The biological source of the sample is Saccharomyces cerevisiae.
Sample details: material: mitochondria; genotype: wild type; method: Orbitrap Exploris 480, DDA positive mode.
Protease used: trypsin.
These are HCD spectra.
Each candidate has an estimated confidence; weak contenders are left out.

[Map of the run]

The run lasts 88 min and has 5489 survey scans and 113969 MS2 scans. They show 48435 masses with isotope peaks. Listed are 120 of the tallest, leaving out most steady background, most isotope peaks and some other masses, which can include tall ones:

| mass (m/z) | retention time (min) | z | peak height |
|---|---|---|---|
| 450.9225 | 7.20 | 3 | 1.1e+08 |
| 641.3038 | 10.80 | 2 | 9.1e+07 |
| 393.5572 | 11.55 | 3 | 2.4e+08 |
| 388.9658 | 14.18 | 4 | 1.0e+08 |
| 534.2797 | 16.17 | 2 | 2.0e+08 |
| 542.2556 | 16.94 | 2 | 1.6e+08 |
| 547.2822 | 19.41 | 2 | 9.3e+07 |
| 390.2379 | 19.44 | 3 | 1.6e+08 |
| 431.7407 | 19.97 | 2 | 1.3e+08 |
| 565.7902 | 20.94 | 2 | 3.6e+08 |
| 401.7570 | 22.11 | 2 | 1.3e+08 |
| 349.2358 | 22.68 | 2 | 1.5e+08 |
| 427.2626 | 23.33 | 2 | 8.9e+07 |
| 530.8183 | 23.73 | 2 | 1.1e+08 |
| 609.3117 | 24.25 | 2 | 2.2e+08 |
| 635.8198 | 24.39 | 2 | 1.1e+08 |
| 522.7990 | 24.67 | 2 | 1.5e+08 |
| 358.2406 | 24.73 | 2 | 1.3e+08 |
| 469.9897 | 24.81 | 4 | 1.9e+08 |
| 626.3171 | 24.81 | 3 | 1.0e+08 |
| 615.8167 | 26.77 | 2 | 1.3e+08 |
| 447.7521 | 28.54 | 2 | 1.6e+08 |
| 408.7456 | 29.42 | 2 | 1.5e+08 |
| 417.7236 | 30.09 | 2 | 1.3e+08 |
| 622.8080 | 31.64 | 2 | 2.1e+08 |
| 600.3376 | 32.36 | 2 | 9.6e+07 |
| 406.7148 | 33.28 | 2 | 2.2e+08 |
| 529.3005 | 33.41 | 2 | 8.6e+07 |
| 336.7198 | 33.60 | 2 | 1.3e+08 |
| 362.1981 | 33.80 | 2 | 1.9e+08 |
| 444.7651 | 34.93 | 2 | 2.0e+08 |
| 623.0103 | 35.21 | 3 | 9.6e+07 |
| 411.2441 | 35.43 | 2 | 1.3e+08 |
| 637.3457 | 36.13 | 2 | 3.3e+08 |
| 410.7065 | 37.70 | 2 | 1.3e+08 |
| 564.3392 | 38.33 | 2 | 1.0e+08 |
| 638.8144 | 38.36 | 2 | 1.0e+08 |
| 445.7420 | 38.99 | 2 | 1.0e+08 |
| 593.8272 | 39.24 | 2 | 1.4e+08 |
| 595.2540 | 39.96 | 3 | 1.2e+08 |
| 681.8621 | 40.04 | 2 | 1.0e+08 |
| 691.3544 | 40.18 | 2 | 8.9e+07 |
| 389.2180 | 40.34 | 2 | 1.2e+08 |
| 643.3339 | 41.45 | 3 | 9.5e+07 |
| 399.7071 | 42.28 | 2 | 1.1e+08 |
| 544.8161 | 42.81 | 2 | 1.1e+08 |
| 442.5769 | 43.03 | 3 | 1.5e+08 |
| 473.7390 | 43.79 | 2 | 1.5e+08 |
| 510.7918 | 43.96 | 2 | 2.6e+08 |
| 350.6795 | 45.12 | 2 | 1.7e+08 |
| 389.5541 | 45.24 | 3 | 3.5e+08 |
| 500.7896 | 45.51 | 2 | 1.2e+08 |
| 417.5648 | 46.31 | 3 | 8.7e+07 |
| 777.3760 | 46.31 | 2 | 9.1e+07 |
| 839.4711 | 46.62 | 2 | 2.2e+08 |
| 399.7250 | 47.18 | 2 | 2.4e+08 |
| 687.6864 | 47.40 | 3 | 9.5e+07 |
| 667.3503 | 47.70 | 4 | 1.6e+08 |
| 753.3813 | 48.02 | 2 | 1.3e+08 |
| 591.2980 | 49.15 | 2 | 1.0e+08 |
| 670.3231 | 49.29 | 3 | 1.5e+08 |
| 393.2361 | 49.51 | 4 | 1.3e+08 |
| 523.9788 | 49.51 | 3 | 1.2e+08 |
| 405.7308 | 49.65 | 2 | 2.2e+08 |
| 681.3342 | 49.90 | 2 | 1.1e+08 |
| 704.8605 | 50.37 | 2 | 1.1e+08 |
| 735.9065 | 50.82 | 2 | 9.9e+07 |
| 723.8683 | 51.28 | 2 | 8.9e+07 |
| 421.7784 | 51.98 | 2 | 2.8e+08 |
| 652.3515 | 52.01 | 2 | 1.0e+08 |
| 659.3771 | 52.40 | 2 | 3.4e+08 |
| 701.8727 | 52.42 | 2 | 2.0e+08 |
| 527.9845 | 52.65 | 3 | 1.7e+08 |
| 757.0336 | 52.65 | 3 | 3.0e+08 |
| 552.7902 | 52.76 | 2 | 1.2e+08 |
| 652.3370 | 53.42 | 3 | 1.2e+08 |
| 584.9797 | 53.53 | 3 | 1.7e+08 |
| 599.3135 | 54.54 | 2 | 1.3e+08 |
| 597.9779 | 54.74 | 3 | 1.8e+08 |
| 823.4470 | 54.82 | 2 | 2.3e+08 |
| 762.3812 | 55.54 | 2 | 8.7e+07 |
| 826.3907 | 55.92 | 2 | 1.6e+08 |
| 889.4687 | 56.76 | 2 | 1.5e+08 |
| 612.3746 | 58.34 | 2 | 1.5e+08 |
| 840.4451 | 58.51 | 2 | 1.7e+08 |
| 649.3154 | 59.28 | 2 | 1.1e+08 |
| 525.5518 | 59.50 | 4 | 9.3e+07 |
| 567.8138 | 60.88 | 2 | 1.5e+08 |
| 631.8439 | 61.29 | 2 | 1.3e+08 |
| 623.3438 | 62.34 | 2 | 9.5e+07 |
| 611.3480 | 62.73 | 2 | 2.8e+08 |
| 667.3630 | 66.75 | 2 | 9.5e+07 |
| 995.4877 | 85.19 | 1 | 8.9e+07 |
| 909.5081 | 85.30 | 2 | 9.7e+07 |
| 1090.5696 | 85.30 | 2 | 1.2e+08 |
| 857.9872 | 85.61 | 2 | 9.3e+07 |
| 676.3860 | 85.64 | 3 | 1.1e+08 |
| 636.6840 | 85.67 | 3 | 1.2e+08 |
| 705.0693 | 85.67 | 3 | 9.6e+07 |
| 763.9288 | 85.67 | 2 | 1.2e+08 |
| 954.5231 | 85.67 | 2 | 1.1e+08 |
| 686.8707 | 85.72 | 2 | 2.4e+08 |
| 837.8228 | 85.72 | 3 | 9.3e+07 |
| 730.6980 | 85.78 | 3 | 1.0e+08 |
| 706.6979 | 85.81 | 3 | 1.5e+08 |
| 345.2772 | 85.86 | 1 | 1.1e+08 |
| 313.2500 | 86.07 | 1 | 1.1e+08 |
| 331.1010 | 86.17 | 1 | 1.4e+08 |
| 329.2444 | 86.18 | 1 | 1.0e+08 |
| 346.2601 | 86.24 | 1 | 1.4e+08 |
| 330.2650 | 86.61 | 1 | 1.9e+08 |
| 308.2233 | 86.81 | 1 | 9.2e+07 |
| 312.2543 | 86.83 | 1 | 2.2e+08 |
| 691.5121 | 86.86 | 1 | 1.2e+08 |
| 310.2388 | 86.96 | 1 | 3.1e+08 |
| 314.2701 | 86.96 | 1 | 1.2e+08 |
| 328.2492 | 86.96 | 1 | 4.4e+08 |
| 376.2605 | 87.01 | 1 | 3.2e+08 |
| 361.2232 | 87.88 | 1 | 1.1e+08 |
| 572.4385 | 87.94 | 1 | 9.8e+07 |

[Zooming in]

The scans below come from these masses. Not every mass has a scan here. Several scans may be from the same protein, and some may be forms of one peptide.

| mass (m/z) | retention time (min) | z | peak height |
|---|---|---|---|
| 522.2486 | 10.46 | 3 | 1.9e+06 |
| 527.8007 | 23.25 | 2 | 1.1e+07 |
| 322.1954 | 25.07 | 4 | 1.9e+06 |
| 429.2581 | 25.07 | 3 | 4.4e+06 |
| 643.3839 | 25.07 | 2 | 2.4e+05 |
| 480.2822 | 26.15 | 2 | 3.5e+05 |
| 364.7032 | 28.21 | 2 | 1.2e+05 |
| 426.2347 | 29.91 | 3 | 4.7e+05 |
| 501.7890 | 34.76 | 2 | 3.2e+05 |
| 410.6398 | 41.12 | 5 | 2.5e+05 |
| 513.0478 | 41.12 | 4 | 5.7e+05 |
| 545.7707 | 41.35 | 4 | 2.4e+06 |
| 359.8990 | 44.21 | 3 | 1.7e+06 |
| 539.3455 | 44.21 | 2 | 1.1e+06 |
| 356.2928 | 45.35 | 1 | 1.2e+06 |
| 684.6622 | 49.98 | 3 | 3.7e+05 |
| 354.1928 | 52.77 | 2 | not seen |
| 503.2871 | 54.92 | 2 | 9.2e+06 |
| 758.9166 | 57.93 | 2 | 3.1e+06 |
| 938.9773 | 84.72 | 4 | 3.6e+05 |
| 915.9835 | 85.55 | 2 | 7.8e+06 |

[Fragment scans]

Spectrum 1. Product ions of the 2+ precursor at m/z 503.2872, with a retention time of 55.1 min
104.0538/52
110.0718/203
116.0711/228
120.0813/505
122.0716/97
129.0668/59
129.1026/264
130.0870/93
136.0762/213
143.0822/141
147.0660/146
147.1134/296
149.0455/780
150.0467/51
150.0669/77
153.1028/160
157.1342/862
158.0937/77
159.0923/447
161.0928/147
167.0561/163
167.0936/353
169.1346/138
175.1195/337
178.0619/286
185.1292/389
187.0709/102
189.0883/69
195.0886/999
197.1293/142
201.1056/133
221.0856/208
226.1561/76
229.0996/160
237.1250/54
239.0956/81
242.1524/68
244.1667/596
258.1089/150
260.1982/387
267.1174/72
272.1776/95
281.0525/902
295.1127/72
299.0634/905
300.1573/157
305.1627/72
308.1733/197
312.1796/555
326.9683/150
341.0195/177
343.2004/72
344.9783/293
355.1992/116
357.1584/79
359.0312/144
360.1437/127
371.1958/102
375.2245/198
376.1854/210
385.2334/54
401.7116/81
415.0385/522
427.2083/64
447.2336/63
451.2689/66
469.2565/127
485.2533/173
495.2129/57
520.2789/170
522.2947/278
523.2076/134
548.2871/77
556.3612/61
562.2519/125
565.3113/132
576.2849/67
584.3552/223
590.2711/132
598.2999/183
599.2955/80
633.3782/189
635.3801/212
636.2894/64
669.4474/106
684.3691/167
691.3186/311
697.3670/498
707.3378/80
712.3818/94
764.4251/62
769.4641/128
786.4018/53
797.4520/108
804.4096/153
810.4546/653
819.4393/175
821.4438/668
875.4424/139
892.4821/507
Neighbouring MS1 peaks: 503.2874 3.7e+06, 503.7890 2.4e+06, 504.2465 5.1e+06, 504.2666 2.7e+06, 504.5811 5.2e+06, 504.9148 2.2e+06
Candidate sequences:
#1 LAGEIFDLK - 99%
Source protein: Mitochondrial inner membrane m-AAA protease component YTA12 (YTA12, P40341)
Ion assignments:
* 157.1342 = a2
* 821.4438 = y7
* 892.4821 = y8
* 120.0813 = immonium F
* 185.1292 = b2
* 260.1982 = y2
* 147.1134 = y1
* 522.2947 = y4
* 129.1026 = y1-H2O
* 635.3801 = y5
* 375.2245 = y3
* 300.1573 = internal GEI
* 258.1089 = internal AGE
* 371.1958 = b4
* 130.0870 = y1-NH3
* 343.2004 = a4
* 242.1524 = b3
* 764.4251 = y6
Probably co-isolated: ILRDEGLFNLYR, charge 3, m/z 503.61; its peaks: y1 175.1195, y3 451.2689, y4 565.3113, b6 684.3691, y5 712.3818, b7 797.4520

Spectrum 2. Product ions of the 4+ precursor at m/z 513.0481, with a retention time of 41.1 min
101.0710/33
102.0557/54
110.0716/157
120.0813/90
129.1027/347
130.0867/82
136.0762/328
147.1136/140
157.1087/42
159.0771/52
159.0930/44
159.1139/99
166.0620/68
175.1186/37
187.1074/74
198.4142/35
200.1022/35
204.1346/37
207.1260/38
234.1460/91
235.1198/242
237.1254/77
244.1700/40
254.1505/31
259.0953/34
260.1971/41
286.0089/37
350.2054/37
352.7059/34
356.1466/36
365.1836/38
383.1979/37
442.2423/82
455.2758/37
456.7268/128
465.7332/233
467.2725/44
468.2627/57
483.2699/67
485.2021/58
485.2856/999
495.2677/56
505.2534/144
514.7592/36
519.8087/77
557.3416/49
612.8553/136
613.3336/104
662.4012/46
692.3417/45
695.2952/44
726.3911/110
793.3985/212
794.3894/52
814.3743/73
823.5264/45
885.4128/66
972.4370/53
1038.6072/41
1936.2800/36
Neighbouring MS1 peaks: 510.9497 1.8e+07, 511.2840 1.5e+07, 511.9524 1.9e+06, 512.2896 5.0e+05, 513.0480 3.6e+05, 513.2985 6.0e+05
Candidate sequences:
#1 LFHSQIVSVTNHLNALKK - 90%
Source protein: Mitofusin FZO1 (FZO1, P38297)
Ion assignments:
* 129.1027 = y1-H2O
* 110.0716 = immonium H
* 147.1136 = y1
* 612.8553 = y11++
* 726.3911 = b6
* 120.0813 = immonium F
* 130.0867 = y1-NH3
* 519.8087 = y9++
* 662.4012 = y12++
* 823.5264 = y7
* 1038.6072 = y9
* 101.0710 = immonium Q

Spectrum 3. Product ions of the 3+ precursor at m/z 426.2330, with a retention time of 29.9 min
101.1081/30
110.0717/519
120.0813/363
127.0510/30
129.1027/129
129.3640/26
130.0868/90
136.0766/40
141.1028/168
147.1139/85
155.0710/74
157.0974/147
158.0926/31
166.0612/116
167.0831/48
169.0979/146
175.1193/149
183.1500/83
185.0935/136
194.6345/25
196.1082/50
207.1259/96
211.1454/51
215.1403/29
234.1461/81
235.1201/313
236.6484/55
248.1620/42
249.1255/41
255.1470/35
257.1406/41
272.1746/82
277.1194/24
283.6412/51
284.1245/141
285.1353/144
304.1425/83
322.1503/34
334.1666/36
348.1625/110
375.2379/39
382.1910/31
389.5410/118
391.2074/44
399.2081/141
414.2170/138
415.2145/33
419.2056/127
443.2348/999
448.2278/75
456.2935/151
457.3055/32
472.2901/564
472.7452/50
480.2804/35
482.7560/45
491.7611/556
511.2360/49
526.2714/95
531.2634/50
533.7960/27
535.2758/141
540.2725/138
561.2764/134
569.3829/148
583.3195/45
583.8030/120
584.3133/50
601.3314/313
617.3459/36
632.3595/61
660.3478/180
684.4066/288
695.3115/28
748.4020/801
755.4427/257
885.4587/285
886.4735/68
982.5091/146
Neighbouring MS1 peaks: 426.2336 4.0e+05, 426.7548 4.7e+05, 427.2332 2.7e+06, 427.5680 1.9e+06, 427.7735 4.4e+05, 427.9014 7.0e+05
Candidate sequences:
#1 RAADFVHFVSK - 99%
Source protein: Mitofusin FZO1 (FZO1, P38297)
Ion assignments:
* 110.0717 = immonium H
* 120.0813 = immonium F
* 660.3478 = b6
* 399.2081 = b7++
* 414.2170 = b4
* 561.2764 = b5
* 129.1027 = y1-H2O
* 130.0868 = y1-NH3
* 147.1139 = y1
* 234.1461 = y2
* 632.3595 = a6
* 472.7452 = b8++
* 617.3459 = y5
* 480.2804 = y4
* 101.1081 = immonium K
Probably co-isolated: LPSPHFEPTVR, charge 3, m/z 427.23; its peaks: y1 175.1193, b2 211.1454, y3 375.2379, y4 472.2901, y5 601.3314, y6 748.4020, y7 885.4587

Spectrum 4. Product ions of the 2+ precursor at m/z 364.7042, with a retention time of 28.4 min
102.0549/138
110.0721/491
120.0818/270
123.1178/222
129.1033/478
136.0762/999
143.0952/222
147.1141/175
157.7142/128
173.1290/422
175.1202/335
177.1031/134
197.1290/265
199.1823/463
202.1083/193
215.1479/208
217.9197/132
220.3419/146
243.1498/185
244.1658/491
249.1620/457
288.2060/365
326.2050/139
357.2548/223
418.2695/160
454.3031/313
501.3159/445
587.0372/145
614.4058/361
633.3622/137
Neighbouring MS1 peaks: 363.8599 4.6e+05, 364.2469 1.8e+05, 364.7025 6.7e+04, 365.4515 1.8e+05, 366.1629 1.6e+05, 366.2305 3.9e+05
Candidate sequences: unknown

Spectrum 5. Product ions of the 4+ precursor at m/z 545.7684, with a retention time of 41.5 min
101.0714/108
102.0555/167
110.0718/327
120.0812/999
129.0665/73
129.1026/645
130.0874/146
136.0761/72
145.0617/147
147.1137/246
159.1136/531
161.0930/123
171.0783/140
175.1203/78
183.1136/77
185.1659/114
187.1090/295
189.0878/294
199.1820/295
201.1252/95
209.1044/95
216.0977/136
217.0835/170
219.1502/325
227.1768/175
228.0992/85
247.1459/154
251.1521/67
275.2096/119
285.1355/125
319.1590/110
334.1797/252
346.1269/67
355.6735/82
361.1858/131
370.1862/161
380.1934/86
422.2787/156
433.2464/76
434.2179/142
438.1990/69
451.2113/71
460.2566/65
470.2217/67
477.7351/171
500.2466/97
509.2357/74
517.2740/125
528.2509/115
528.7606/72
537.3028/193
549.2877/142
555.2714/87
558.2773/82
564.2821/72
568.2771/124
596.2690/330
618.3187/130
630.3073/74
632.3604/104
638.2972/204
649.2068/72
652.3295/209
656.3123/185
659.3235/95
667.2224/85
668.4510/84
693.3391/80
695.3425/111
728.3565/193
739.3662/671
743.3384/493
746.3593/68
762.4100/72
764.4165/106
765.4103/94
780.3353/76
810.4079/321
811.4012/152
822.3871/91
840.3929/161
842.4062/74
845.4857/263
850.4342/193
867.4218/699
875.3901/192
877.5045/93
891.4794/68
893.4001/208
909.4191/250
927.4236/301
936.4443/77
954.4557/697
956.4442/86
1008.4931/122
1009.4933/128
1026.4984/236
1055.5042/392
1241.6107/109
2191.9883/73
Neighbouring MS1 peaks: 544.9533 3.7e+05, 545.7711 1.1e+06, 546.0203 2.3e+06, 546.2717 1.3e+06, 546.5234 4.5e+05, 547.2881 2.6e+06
Candidate sequences:
#1 VSEELHFPSVTSGASDDFKK - 99%
Source protein: Mitochondrial inner membrane m-AAA protease component YTA12 (YTA12, P40341)
Ion assignments:
* 120.0812 = immonium F
* 867.4218 = y8
* 954.4557 = y9
* 739.3662 = y6
* 129.1026 = y1-H2O
* 159.1136 = a2
* 1055.5042 = y10
* 110.0718 = immonium H
* 810.4079 = y7
* 187.1090 = b2
* 189.0878 = internal TS
* 147.1137 = y1
* 1026.4984 = b9
* 652.3295 = y5
* 537.3028 = y4
* 477.7351 = y9++
* 217.0835 = internal SE
* 102.0555 = immonium E
* 370.1862 = y6++
* 422.2787 = y3
* 145.0617 = internal SG
* 130.0874 = y1-NH3
* 434.2179 = y8++
* 171.0783 = internal TS-H2O
* 216.0977 = internal SGA
* 361.1858 = y6-H2O++
* 1009.4933 = b9-H2O isotope
* 285.1355 = internal HF
* 161.0930 = internal TS-CO
* 1008.4931 = b9-H2O
* 275.2096 = y2
* 528.2509 = y10++
* 695.3425 = b6
* 1241.6107 = y12
* 101.0714 = internal GA-CO
* 201.1252 = internal VT
* 822.3871 = b16++
* 380.1934 = internal ELH
* 558.2773 = b5
* 936.4443 = y9-H2O
* 183.1136 = internal VT-H2O
* 509.2357 = internal EELH
* 842.4062 = b7
* 129.0665 = internal GA
* 346.1269 = internal SEE
* 251.1521 = internal LH

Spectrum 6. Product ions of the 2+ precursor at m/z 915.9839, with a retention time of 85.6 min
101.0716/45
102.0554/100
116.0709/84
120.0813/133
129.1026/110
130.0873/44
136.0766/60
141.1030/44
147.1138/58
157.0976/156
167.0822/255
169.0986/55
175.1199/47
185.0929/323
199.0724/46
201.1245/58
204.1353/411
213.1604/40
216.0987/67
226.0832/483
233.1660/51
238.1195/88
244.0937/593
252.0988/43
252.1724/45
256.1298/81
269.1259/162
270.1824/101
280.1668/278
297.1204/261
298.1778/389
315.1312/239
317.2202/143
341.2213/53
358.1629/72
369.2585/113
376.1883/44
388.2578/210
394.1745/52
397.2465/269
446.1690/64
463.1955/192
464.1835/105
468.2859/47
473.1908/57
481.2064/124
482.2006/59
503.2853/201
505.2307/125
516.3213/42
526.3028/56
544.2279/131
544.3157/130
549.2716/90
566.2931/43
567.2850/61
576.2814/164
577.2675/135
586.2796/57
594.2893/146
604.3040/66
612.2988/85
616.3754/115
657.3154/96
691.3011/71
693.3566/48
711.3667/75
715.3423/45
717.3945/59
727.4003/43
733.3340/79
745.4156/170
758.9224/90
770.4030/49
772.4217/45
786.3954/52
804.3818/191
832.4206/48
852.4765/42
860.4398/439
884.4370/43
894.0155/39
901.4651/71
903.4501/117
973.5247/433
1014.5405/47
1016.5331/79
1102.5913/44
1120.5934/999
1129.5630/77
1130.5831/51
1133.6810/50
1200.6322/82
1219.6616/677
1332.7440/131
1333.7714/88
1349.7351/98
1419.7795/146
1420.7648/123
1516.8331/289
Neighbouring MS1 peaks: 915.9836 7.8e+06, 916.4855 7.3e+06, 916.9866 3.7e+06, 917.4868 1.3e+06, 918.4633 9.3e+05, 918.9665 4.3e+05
Candidate sequences:
#1 ENAPSIVFIDEIDAIGK - 99%
Source protein: Mitochondrial inner membrane m-AAA protease component YTA12 (YTA12, P40341)
Ion assignments:
* 1120.5934 = y10
* 1219.6616 = y11
* 244.0937 = b2
* 226.0832 = b2-H2O
* 860.4398 = y8
* 973.5247 = y9
* 204.1353 = y2
* 298.1778 = internal PSI
* 185.0929 = internal PS
* 1516.8331 = y14
* 280.1668 = internal PSI-H2O
* 397.2465 = internal PSIV
* 297.1204 = b3-H2O
* 167.0822 = internal PS-H2O
* 315.1312 = b3
* 388.2578 = y4
* 503.2853 = y5
* 745.4156 = y7
* 157.0976 = internal PS-CO
* 1419.7795 = y13
* 594.2893 = b6-H2O
* 317.2202 = y3
* 120.0813 = immonium F
* 1332.7440 = y12
* 544.3157 = internal PSIVF
* 505.2307 = internal FIDE
* 481.2064 = b5-H2O
* 616.3754 = y6
* 129.1026 = y1-H2O
* 102.0554 = a1
* 758.9224 = y14++
* 238.1195 = internal APS-H2O
* 612.2988 = b6
* 256.1298 = internal APS
* 711.3667 = b7
* 358.1629 = internal IDE
* 216.0987 = a2
* 201.1245 = internal SI
* 147.1138 = y1
* 473.1908 = internal DEID
* 169.0986 = internal AP
* 394.1745 = b4-H2O
* 693.3566 = b7-H2O
* 141.1030 = internal AP-CO
* 1102.5913 = y10-H2O
* 130.0873 = y1-NH3
* 376.1883 = internal FID
* 727.4003 = y7-H2O
* 213.1604 = internal IV

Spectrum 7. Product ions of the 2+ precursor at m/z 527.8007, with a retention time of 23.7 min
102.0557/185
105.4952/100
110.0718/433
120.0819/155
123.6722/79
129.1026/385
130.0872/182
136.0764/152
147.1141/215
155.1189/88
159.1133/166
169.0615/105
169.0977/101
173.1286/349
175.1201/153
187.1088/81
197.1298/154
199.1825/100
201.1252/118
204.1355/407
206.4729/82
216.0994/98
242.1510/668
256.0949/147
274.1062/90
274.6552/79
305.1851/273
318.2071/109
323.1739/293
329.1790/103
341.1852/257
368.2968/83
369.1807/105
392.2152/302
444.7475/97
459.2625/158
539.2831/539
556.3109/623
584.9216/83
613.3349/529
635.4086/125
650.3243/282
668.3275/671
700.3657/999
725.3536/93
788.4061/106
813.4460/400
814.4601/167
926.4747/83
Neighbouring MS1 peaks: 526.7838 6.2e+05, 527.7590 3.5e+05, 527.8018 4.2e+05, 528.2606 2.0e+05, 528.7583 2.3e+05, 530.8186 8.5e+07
Candidate sequences:
#1 GAILSGPPGTGK - 99%
Source protein: Mitochondrial inner membrane m-AAA protease component YTA12 (YTA12, P40341) (or a close relative)
Ion assignments:
* 700.3657 = y8
* 242.1510 = b3
* 556.3109 = y6
* 539.2831 = y6-NH3
* 613.3349 = y7
* 204.1355 = y2
* 813.4460 = y9
* 129.1026 = y1-H2O
* 173.1286 = internal LS-CO
* 305.1851 = y3
* 147.1141 = y1
* 130.0872 = y1-NH3
* 459.2625 = y5
* 201.1252 = internal LS
* 216.0994 = internal GTG
* 187.1088 = y2-NH3

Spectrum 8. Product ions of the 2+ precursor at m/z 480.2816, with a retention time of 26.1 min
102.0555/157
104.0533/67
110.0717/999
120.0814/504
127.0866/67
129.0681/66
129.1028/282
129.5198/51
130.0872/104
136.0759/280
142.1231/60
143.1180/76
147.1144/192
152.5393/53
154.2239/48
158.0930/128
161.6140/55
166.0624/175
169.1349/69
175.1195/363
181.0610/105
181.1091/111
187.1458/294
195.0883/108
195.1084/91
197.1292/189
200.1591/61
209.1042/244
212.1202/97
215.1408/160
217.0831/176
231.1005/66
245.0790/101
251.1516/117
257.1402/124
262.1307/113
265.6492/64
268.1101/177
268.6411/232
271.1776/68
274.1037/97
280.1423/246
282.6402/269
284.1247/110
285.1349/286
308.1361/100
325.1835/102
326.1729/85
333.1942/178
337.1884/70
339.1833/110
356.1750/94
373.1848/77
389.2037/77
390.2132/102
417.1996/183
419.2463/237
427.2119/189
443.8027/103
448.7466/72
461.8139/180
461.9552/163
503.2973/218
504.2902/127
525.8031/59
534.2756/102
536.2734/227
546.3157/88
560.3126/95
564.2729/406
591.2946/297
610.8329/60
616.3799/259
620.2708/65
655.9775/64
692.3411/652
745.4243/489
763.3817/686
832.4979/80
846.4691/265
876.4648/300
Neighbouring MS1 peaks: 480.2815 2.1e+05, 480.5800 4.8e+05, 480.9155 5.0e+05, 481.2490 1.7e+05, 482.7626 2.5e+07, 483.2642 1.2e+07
Candidate sequences:
#1 LTEIINTR - 99%
Source protein: Glycerol-3-phosphate dehydrogenase [NAD(+)] 1 (GPD1, Q00055)
Ion assignments:
* 745.4243 = y6
* 175.1195 = y1
* 187.1458 = a2
* 846.4691 = y7
* 616.3799 = y5
* 503.2973 = y4
* 197.1292 = b2-H2O
* 215.1408 = b2
* 102.0555 = immonium E
* 158.0930 = y1-NH3
* 390.2132 = y3
* 326.1729 = b3-H2O
* 373.1848 = y3-NH3

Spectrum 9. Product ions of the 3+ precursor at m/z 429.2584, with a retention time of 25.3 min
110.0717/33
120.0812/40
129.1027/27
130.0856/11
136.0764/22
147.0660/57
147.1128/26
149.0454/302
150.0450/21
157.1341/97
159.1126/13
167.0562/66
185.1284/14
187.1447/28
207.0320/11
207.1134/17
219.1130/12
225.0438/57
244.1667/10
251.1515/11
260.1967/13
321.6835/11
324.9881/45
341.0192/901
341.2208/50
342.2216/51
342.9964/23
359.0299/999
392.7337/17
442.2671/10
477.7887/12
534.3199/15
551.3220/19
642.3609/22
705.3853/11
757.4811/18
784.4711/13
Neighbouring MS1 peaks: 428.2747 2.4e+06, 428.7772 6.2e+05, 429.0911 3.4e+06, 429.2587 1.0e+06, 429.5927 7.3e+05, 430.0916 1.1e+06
Candidate sequences:
#1 AIFAVHLHHLK - 90%
Source protein: Mitochondrial inner membrane m-AAA protease component YTA12 (YTA12, P40341)
Ion assignments:
* 157.1341 = a2
* 120.0812 = immonium F
* 110.0717 = immonium H
* 129.1027 = y1-H2O
* 147.1128 = y1
* 551.3220 = y9++
* 392.7337 = y6++
* 534.3199 = y4
* 185.1284 = b2
* 260.1967 = y2
* 784.4711 = y6
* 477.7887 = y8++
* 130.0856 = y1-NH3
* 442.2671 = y7++

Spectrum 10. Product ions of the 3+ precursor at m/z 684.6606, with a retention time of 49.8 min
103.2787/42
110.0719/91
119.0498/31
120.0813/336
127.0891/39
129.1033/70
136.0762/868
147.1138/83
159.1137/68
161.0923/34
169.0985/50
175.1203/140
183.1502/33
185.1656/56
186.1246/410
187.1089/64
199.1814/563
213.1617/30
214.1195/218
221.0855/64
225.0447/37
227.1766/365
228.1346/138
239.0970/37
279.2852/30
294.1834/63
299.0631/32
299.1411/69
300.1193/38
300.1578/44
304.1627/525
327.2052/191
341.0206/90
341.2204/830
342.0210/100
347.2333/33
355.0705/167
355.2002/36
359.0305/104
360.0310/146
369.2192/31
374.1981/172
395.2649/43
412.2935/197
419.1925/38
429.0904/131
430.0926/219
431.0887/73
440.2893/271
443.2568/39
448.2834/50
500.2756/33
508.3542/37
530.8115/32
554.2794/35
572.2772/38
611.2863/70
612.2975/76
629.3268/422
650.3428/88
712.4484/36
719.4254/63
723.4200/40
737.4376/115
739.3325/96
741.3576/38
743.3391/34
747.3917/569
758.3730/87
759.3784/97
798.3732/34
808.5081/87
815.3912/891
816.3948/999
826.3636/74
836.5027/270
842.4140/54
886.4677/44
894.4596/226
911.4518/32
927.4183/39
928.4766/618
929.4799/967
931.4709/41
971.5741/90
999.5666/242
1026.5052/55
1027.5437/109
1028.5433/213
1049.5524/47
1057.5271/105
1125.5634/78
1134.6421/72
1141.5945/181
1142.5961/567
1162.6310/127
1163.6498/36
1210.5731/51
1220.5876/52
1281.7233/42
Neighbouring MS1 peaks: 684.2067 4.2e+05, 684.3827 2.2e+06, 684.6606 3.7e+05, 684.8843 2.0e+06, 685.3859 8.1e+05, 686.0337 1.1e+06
Compared with scan 5, this peptide measures about 128.08 Da lighter. Recurring here: scan 5's b2, b7, b9 and y1. Moved by the same mass: scan 5's y8 to 739.3325 (y7 here), y9 to 826.3636 (y8 here), y10 to 927.4183 (y9 here).
Candidate sequences:
#1 VSEELHFPSVTSGASDDFK - 90%
Source protein: Mitochondrial inner membrane m-AAA protease component YTA12 (YTA12, P40341)
Ion assignments:
* 120.0813 = immonium F
* 739.3325 = y7
* 110.0719 = immonium H
* 147.1138 = y1
* 1125.5634 = b10
* 826.3636 = y8
* 129.1033 = y1-H2O
* 159.1137 = a2
* 187.1089 = b2
* 294.1834 = y2
* 1026.5052 = b9
* 842.4140 = b7
* 1210.5731 = y12
* 169.0985 = b2-H2O
* 927.4183 = y9
* 554.2794 = b10-H2O++

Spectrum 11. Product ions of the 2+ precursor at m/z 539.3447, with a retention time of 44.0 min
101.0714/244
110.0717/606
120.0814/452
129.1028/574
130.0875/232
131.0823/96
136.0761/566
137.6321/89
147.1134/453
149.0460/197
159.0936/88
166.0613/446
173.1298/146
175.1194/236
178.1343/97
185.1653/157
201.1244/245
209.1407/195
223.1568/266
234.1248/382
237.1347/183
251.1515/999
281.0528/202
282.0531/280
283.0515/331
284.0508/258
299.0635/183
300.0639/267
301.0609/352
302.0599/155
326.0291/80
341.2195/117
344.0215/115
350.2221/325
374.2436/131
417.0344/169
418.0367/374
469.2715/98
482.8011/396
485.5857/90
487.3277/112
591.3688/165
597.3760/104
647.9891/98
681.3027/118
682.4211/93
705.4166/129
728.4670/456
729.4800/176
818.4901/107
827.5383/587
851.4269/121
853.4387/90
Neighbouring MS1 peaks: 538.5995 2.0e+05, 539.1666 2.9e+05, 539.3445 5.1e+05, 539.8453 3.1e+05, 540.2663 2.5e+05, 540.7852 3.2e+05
Candidate sequences:
#1 LHVLQLNIK - 99%
Source protein: Mitofusin FZO1 (FZO1, P38297)
Ion assignments:
* 251.1515 = b2
* 110.0717 = immonium H
* 827.5383 = y7
* 129.1028 = y1-H2O
* 728.4670 = y6
* 147.1134 = y1
* 482.8011 = y8++
* 350.2221 = b3
* 223.1568 = a2
* 101.0714 = immonium Q
* 130.0875 = y1-NH3
* 591.3688 = b5
* 374.2436 = y3
* 341.2195 = internal VLQ
* 487.3277 = y4
* 818.4901 = b7

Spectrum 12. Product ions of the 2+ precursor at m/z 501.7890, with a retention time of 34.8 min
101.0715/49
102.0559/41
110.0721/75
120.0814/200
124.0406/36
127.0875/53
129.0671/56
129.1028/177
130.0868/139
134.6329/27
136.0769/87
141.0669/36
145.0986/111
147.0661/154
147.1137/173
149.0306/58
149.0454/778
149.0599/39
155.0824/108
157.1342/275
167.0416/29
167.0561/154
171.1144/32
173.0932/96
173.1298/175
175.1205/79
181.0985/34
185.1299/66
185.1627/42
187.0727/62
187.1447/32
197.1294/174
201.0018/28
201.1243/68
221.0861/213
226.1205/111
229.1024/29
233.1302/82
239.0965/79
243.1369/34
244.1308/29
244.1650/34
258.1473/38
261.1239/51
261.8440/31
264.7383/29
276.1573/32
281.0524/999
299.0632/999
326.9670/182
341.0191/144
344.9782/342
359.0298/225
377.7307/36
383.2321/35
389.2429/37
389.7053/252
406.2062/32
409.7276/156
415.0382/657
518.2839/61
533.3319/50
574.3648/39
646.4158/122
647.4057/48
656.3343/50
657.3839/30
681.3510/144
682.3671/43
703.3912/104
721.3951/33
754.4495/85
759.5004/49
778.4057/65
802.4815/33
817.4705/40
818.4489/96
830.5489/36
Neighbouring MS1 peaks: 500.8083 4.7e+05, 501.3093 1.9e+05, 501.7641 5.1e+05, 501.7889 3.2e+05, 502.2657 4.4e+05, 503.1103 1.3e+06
Candidate sequences:
#1 ALPM[+15.9949]NLSIK - 90%
Source protein: Mitofusin FZO1 (FZO1, P38297)
Ion assignments:
* 157.1342 = a2
* 129.1028 = y1-H2O
* 147.1137 = y1
* 409.7276 = y7++
* 130.0868 = y1-NH3
* 703.3912 = y6-H2O
* 818.4489 = y7
* 754.4495 = y7-CH4SO
* 185.1299 = b2
* 574.3648 = y5
* 377.7307 = y7-CH4SO++
* 721.3951 = y6
Probably co-isolated: ATAIISTVVK, charge 2, m/z 501.82; its peaks: b2 173.0932, b3 244.1308, y5 533.3319, y6 646.4158, y7 759.5004

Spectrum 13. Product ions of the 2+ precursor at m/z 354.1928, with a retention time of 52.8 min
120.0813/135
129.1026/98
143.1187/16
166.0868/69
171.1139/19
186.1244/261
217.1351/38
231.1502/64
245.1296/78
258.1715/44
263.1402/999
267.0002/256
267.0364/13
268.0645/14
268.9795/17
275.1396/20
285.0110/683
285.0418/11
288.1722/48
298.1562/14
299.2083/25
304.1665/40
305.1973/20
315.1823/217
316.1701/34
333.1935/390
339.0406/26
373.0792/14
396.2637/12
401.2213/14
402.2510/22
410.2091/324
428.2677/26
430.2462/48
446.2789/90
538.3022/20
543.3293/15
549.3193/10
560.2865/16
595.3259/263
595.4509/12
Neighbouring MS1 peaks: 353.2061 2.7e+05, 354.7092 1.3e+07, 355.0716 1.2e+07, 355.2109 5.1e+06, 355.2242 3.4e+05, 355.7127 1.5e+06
Candidate sequences: unassigned

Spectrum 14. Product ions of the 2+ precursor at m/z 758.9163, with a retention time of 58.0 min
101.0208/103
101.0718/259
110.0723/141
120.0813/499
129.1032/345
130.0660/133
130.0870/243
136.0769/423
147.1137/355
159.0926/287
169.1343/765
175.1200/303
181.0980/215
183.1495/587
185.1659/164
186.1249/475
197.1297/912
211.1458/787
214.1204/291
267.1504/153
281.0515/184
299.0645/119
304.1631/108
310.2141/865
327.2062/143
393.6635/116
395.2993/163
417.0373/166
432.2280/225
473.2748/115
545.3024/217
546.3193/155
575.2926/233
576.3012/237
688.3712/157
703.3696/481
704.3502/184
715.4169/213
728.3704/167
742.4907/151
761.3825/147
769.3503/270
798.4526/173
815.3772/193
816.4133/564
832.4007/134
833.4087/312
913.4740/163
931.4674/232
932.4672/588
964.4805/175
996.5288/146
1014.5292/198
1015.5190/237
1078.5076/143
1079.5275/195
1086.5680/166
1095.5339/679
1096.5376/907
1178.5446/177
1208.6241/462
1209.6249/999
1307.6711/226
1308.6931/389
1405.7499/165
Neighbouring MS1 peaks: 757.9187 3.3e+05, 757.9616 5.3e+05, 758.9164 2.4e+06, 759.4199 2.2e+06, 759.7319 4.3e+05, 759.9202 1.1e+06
Candidate sequences:
#1 IPVLYVQEGNWAK - 99%
Source protein: Mitochondrial inner membrane m-AAA protease component YTA12 (YTA12, P40341)
Ion assignments:
* 310.2141 = b3
* 211.1458 = b2
* 183.1495 = a2
* 136.0769 = immonium Y
* 147.1137 = y1
* 129.1032 = y1-H2O
* 159.0926 = immonium W
* 101.0718 = immonium Q
* 130.0870 = y1-NH3
* 575.2926 = y5
* 931.4674 = y8
* 815.3772 = y7-NH3
* 832.4007 = y7

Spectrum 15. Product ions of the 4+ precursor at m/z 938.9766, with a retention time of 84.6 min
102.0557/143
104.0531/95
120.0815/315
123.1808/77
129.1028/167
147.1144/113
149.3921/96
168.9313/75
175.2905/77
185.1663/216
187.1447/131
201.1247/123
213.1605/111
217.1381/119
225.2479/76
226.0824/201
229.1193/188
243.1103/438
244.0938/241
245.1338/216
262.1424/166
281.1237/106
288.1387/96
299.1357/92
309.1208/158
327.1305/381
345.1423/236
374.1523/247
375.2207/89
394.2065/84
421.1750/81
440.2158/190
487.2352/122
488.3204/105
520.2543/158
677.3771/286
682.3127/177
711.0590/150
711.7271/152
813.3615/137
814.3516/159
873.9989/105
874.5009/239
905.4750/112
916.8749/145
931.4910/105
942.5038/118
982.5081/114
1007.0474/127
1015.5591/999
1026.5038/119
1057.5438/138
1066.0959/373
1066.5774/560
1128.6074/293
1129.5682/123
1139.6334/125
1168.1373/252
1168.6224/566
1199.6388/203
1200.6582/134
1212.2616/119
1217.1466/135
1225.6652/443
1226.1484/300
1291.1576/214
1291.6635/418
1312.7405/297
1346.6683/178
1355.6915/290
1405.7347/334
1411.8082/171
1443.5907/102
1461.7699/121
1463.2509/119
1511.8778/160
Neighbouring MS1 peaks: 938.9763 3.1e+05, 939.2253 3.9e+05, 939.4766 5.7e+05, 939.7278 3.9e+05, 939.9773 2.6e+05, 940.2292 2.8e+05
Candidate sequences:
#1 ENTLNQMLVEMDGFTPADHVVVLAGTNRPDILDK - 99%
Source protein: Mitochondrial inner membrane m-AAA protease component YTA12 (YTA12, P40341)
Ion assignments:
* 1015.5591 = y19++
* 1225.6652 = y23++
* 243.1103 = internal NQ
* 1291.6635 = y24++ isotope
* 327.1305 = b3-H2O
* 1066.0959 = y20++
* 120.0815 = immonium F
* 1312.7405 = y12
* 1128.6074 = y10
* 1355.6915 = y25++
* 677.3771 = y19+++
* 1168.1373 = y22++
* 374.1523 = internal NQM
* 244.0938 = b2
* 345.1423 = b3
* 245.1338 = internal ML
* 185.1663 = internal LV-CO
* 1291.1576 = y24++
* 1199.6388 = y11
* 226.0824 = b2-H2O
* 440.2158 = b4-H2O
* 229.1193 = internal VE
* 1346.6683 = y25-H2O++
* 682.3127 = b6-H2O
* 1411.8082 = y13
* 129.1028 = y1-H2O
* 262.1424 = y2
* 814.3516 = b7-NH3
* 520.2543 = internal PADHV
* 711.0590 = y20+++
* 102.0557 = a1
* 813.3615 = b7-H2O
* 1217.1466 = y23-NH3++
* 1007.0474 = y19-NH3++
* 1139.6334 = y21++
* 201.1247 = internal VE-CO
* 487.2352 = internal LNQM
* 1461.7699 = y27++
* 217.1381 = internal ML-CO
* 1026.5038 = b9-NH3
* 147.1144 = y1
* 213.1605 = internal LV
* 488.3204 = y4
* 873.9989 = y16++
* 104.0531 = immonium M
* 375.2207 = y3
* 421.1750 = internal DGFT

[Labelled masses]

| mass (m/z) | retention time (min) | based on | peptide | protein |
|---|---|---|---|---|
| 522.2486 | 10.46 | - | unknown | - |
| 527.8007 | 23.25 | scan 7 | GAILSGPPGTGK | YTA12 (or a close relative) |
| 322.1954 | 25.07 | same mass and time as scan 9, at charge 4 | AIFAVHLHHLK | YTA12 |
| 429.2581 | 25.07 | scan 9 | AIFAVHLHHLK | YTA12 |
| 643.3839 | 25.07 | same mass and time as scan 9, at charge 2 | AIFAVHLHHLK | YTA12 |
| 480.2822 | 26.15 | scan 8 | LTEIINTR | GPD1 |
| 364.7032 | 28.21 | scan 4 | unknown | - |
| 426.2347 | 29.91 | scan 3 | RAADFVHFVSK | FZO1 |
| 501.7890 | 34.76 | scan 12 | ALPM[+15.9949]NLSIK | FZO1 |
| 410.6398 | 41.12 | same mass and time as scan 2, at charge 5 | LFHSQIVSVTNHLNALKK | FZO1 |
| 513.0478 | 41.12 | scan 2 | LFHSQIVSVTNHLNALKK | FZO1 |
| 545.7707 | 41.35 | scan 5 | VSEELHFPSVTSGASDDFKK | YTA12 |
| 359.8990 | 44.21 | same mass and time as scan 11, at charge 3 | LHVLQLNIK | FZO1 |
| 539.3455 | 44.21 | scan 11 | LHVLQLNIK | FZO1 |
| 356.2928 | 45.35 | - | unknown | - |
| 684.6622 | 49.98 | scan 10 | VSEELHFPSVTSGASDDFK | YTA12 |
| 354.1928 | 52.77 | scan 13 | unknown | - |
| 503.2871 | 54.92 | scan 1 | LAGEIFDLK | YTA12 |
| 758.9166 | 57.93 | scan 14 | IPVLYVQEGNWAK | YTA12 |
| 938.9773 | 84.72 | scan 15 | ENTLNQMLVEMDGFTPADHVVVLAGTNRPDILDK | YTA12 |
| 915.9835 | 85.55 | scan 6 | ENAPSIVFIDEIDAIGK | YTA12 |

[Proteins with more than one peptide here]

- Scans 1, 5, 6, 7, 9, 10, 14 and 15: 8 peptides of Mitochondrial inner membrane m-AAA protease component YTA12 (YTA12, P40341). These scans cover residues 281-293, 383-394, 438-454, 469-502, 526-545 and 673-692 of its 825 residues. 1 of the peptides could also come from a close relative.
- Scans 2, 3, 11 and 12: 4 peptides of Mitofusin FZO1 (FZO1, P38297). These scans cover residues 133-141, 164-181, 399-409 and 760-768 of its 855 residues.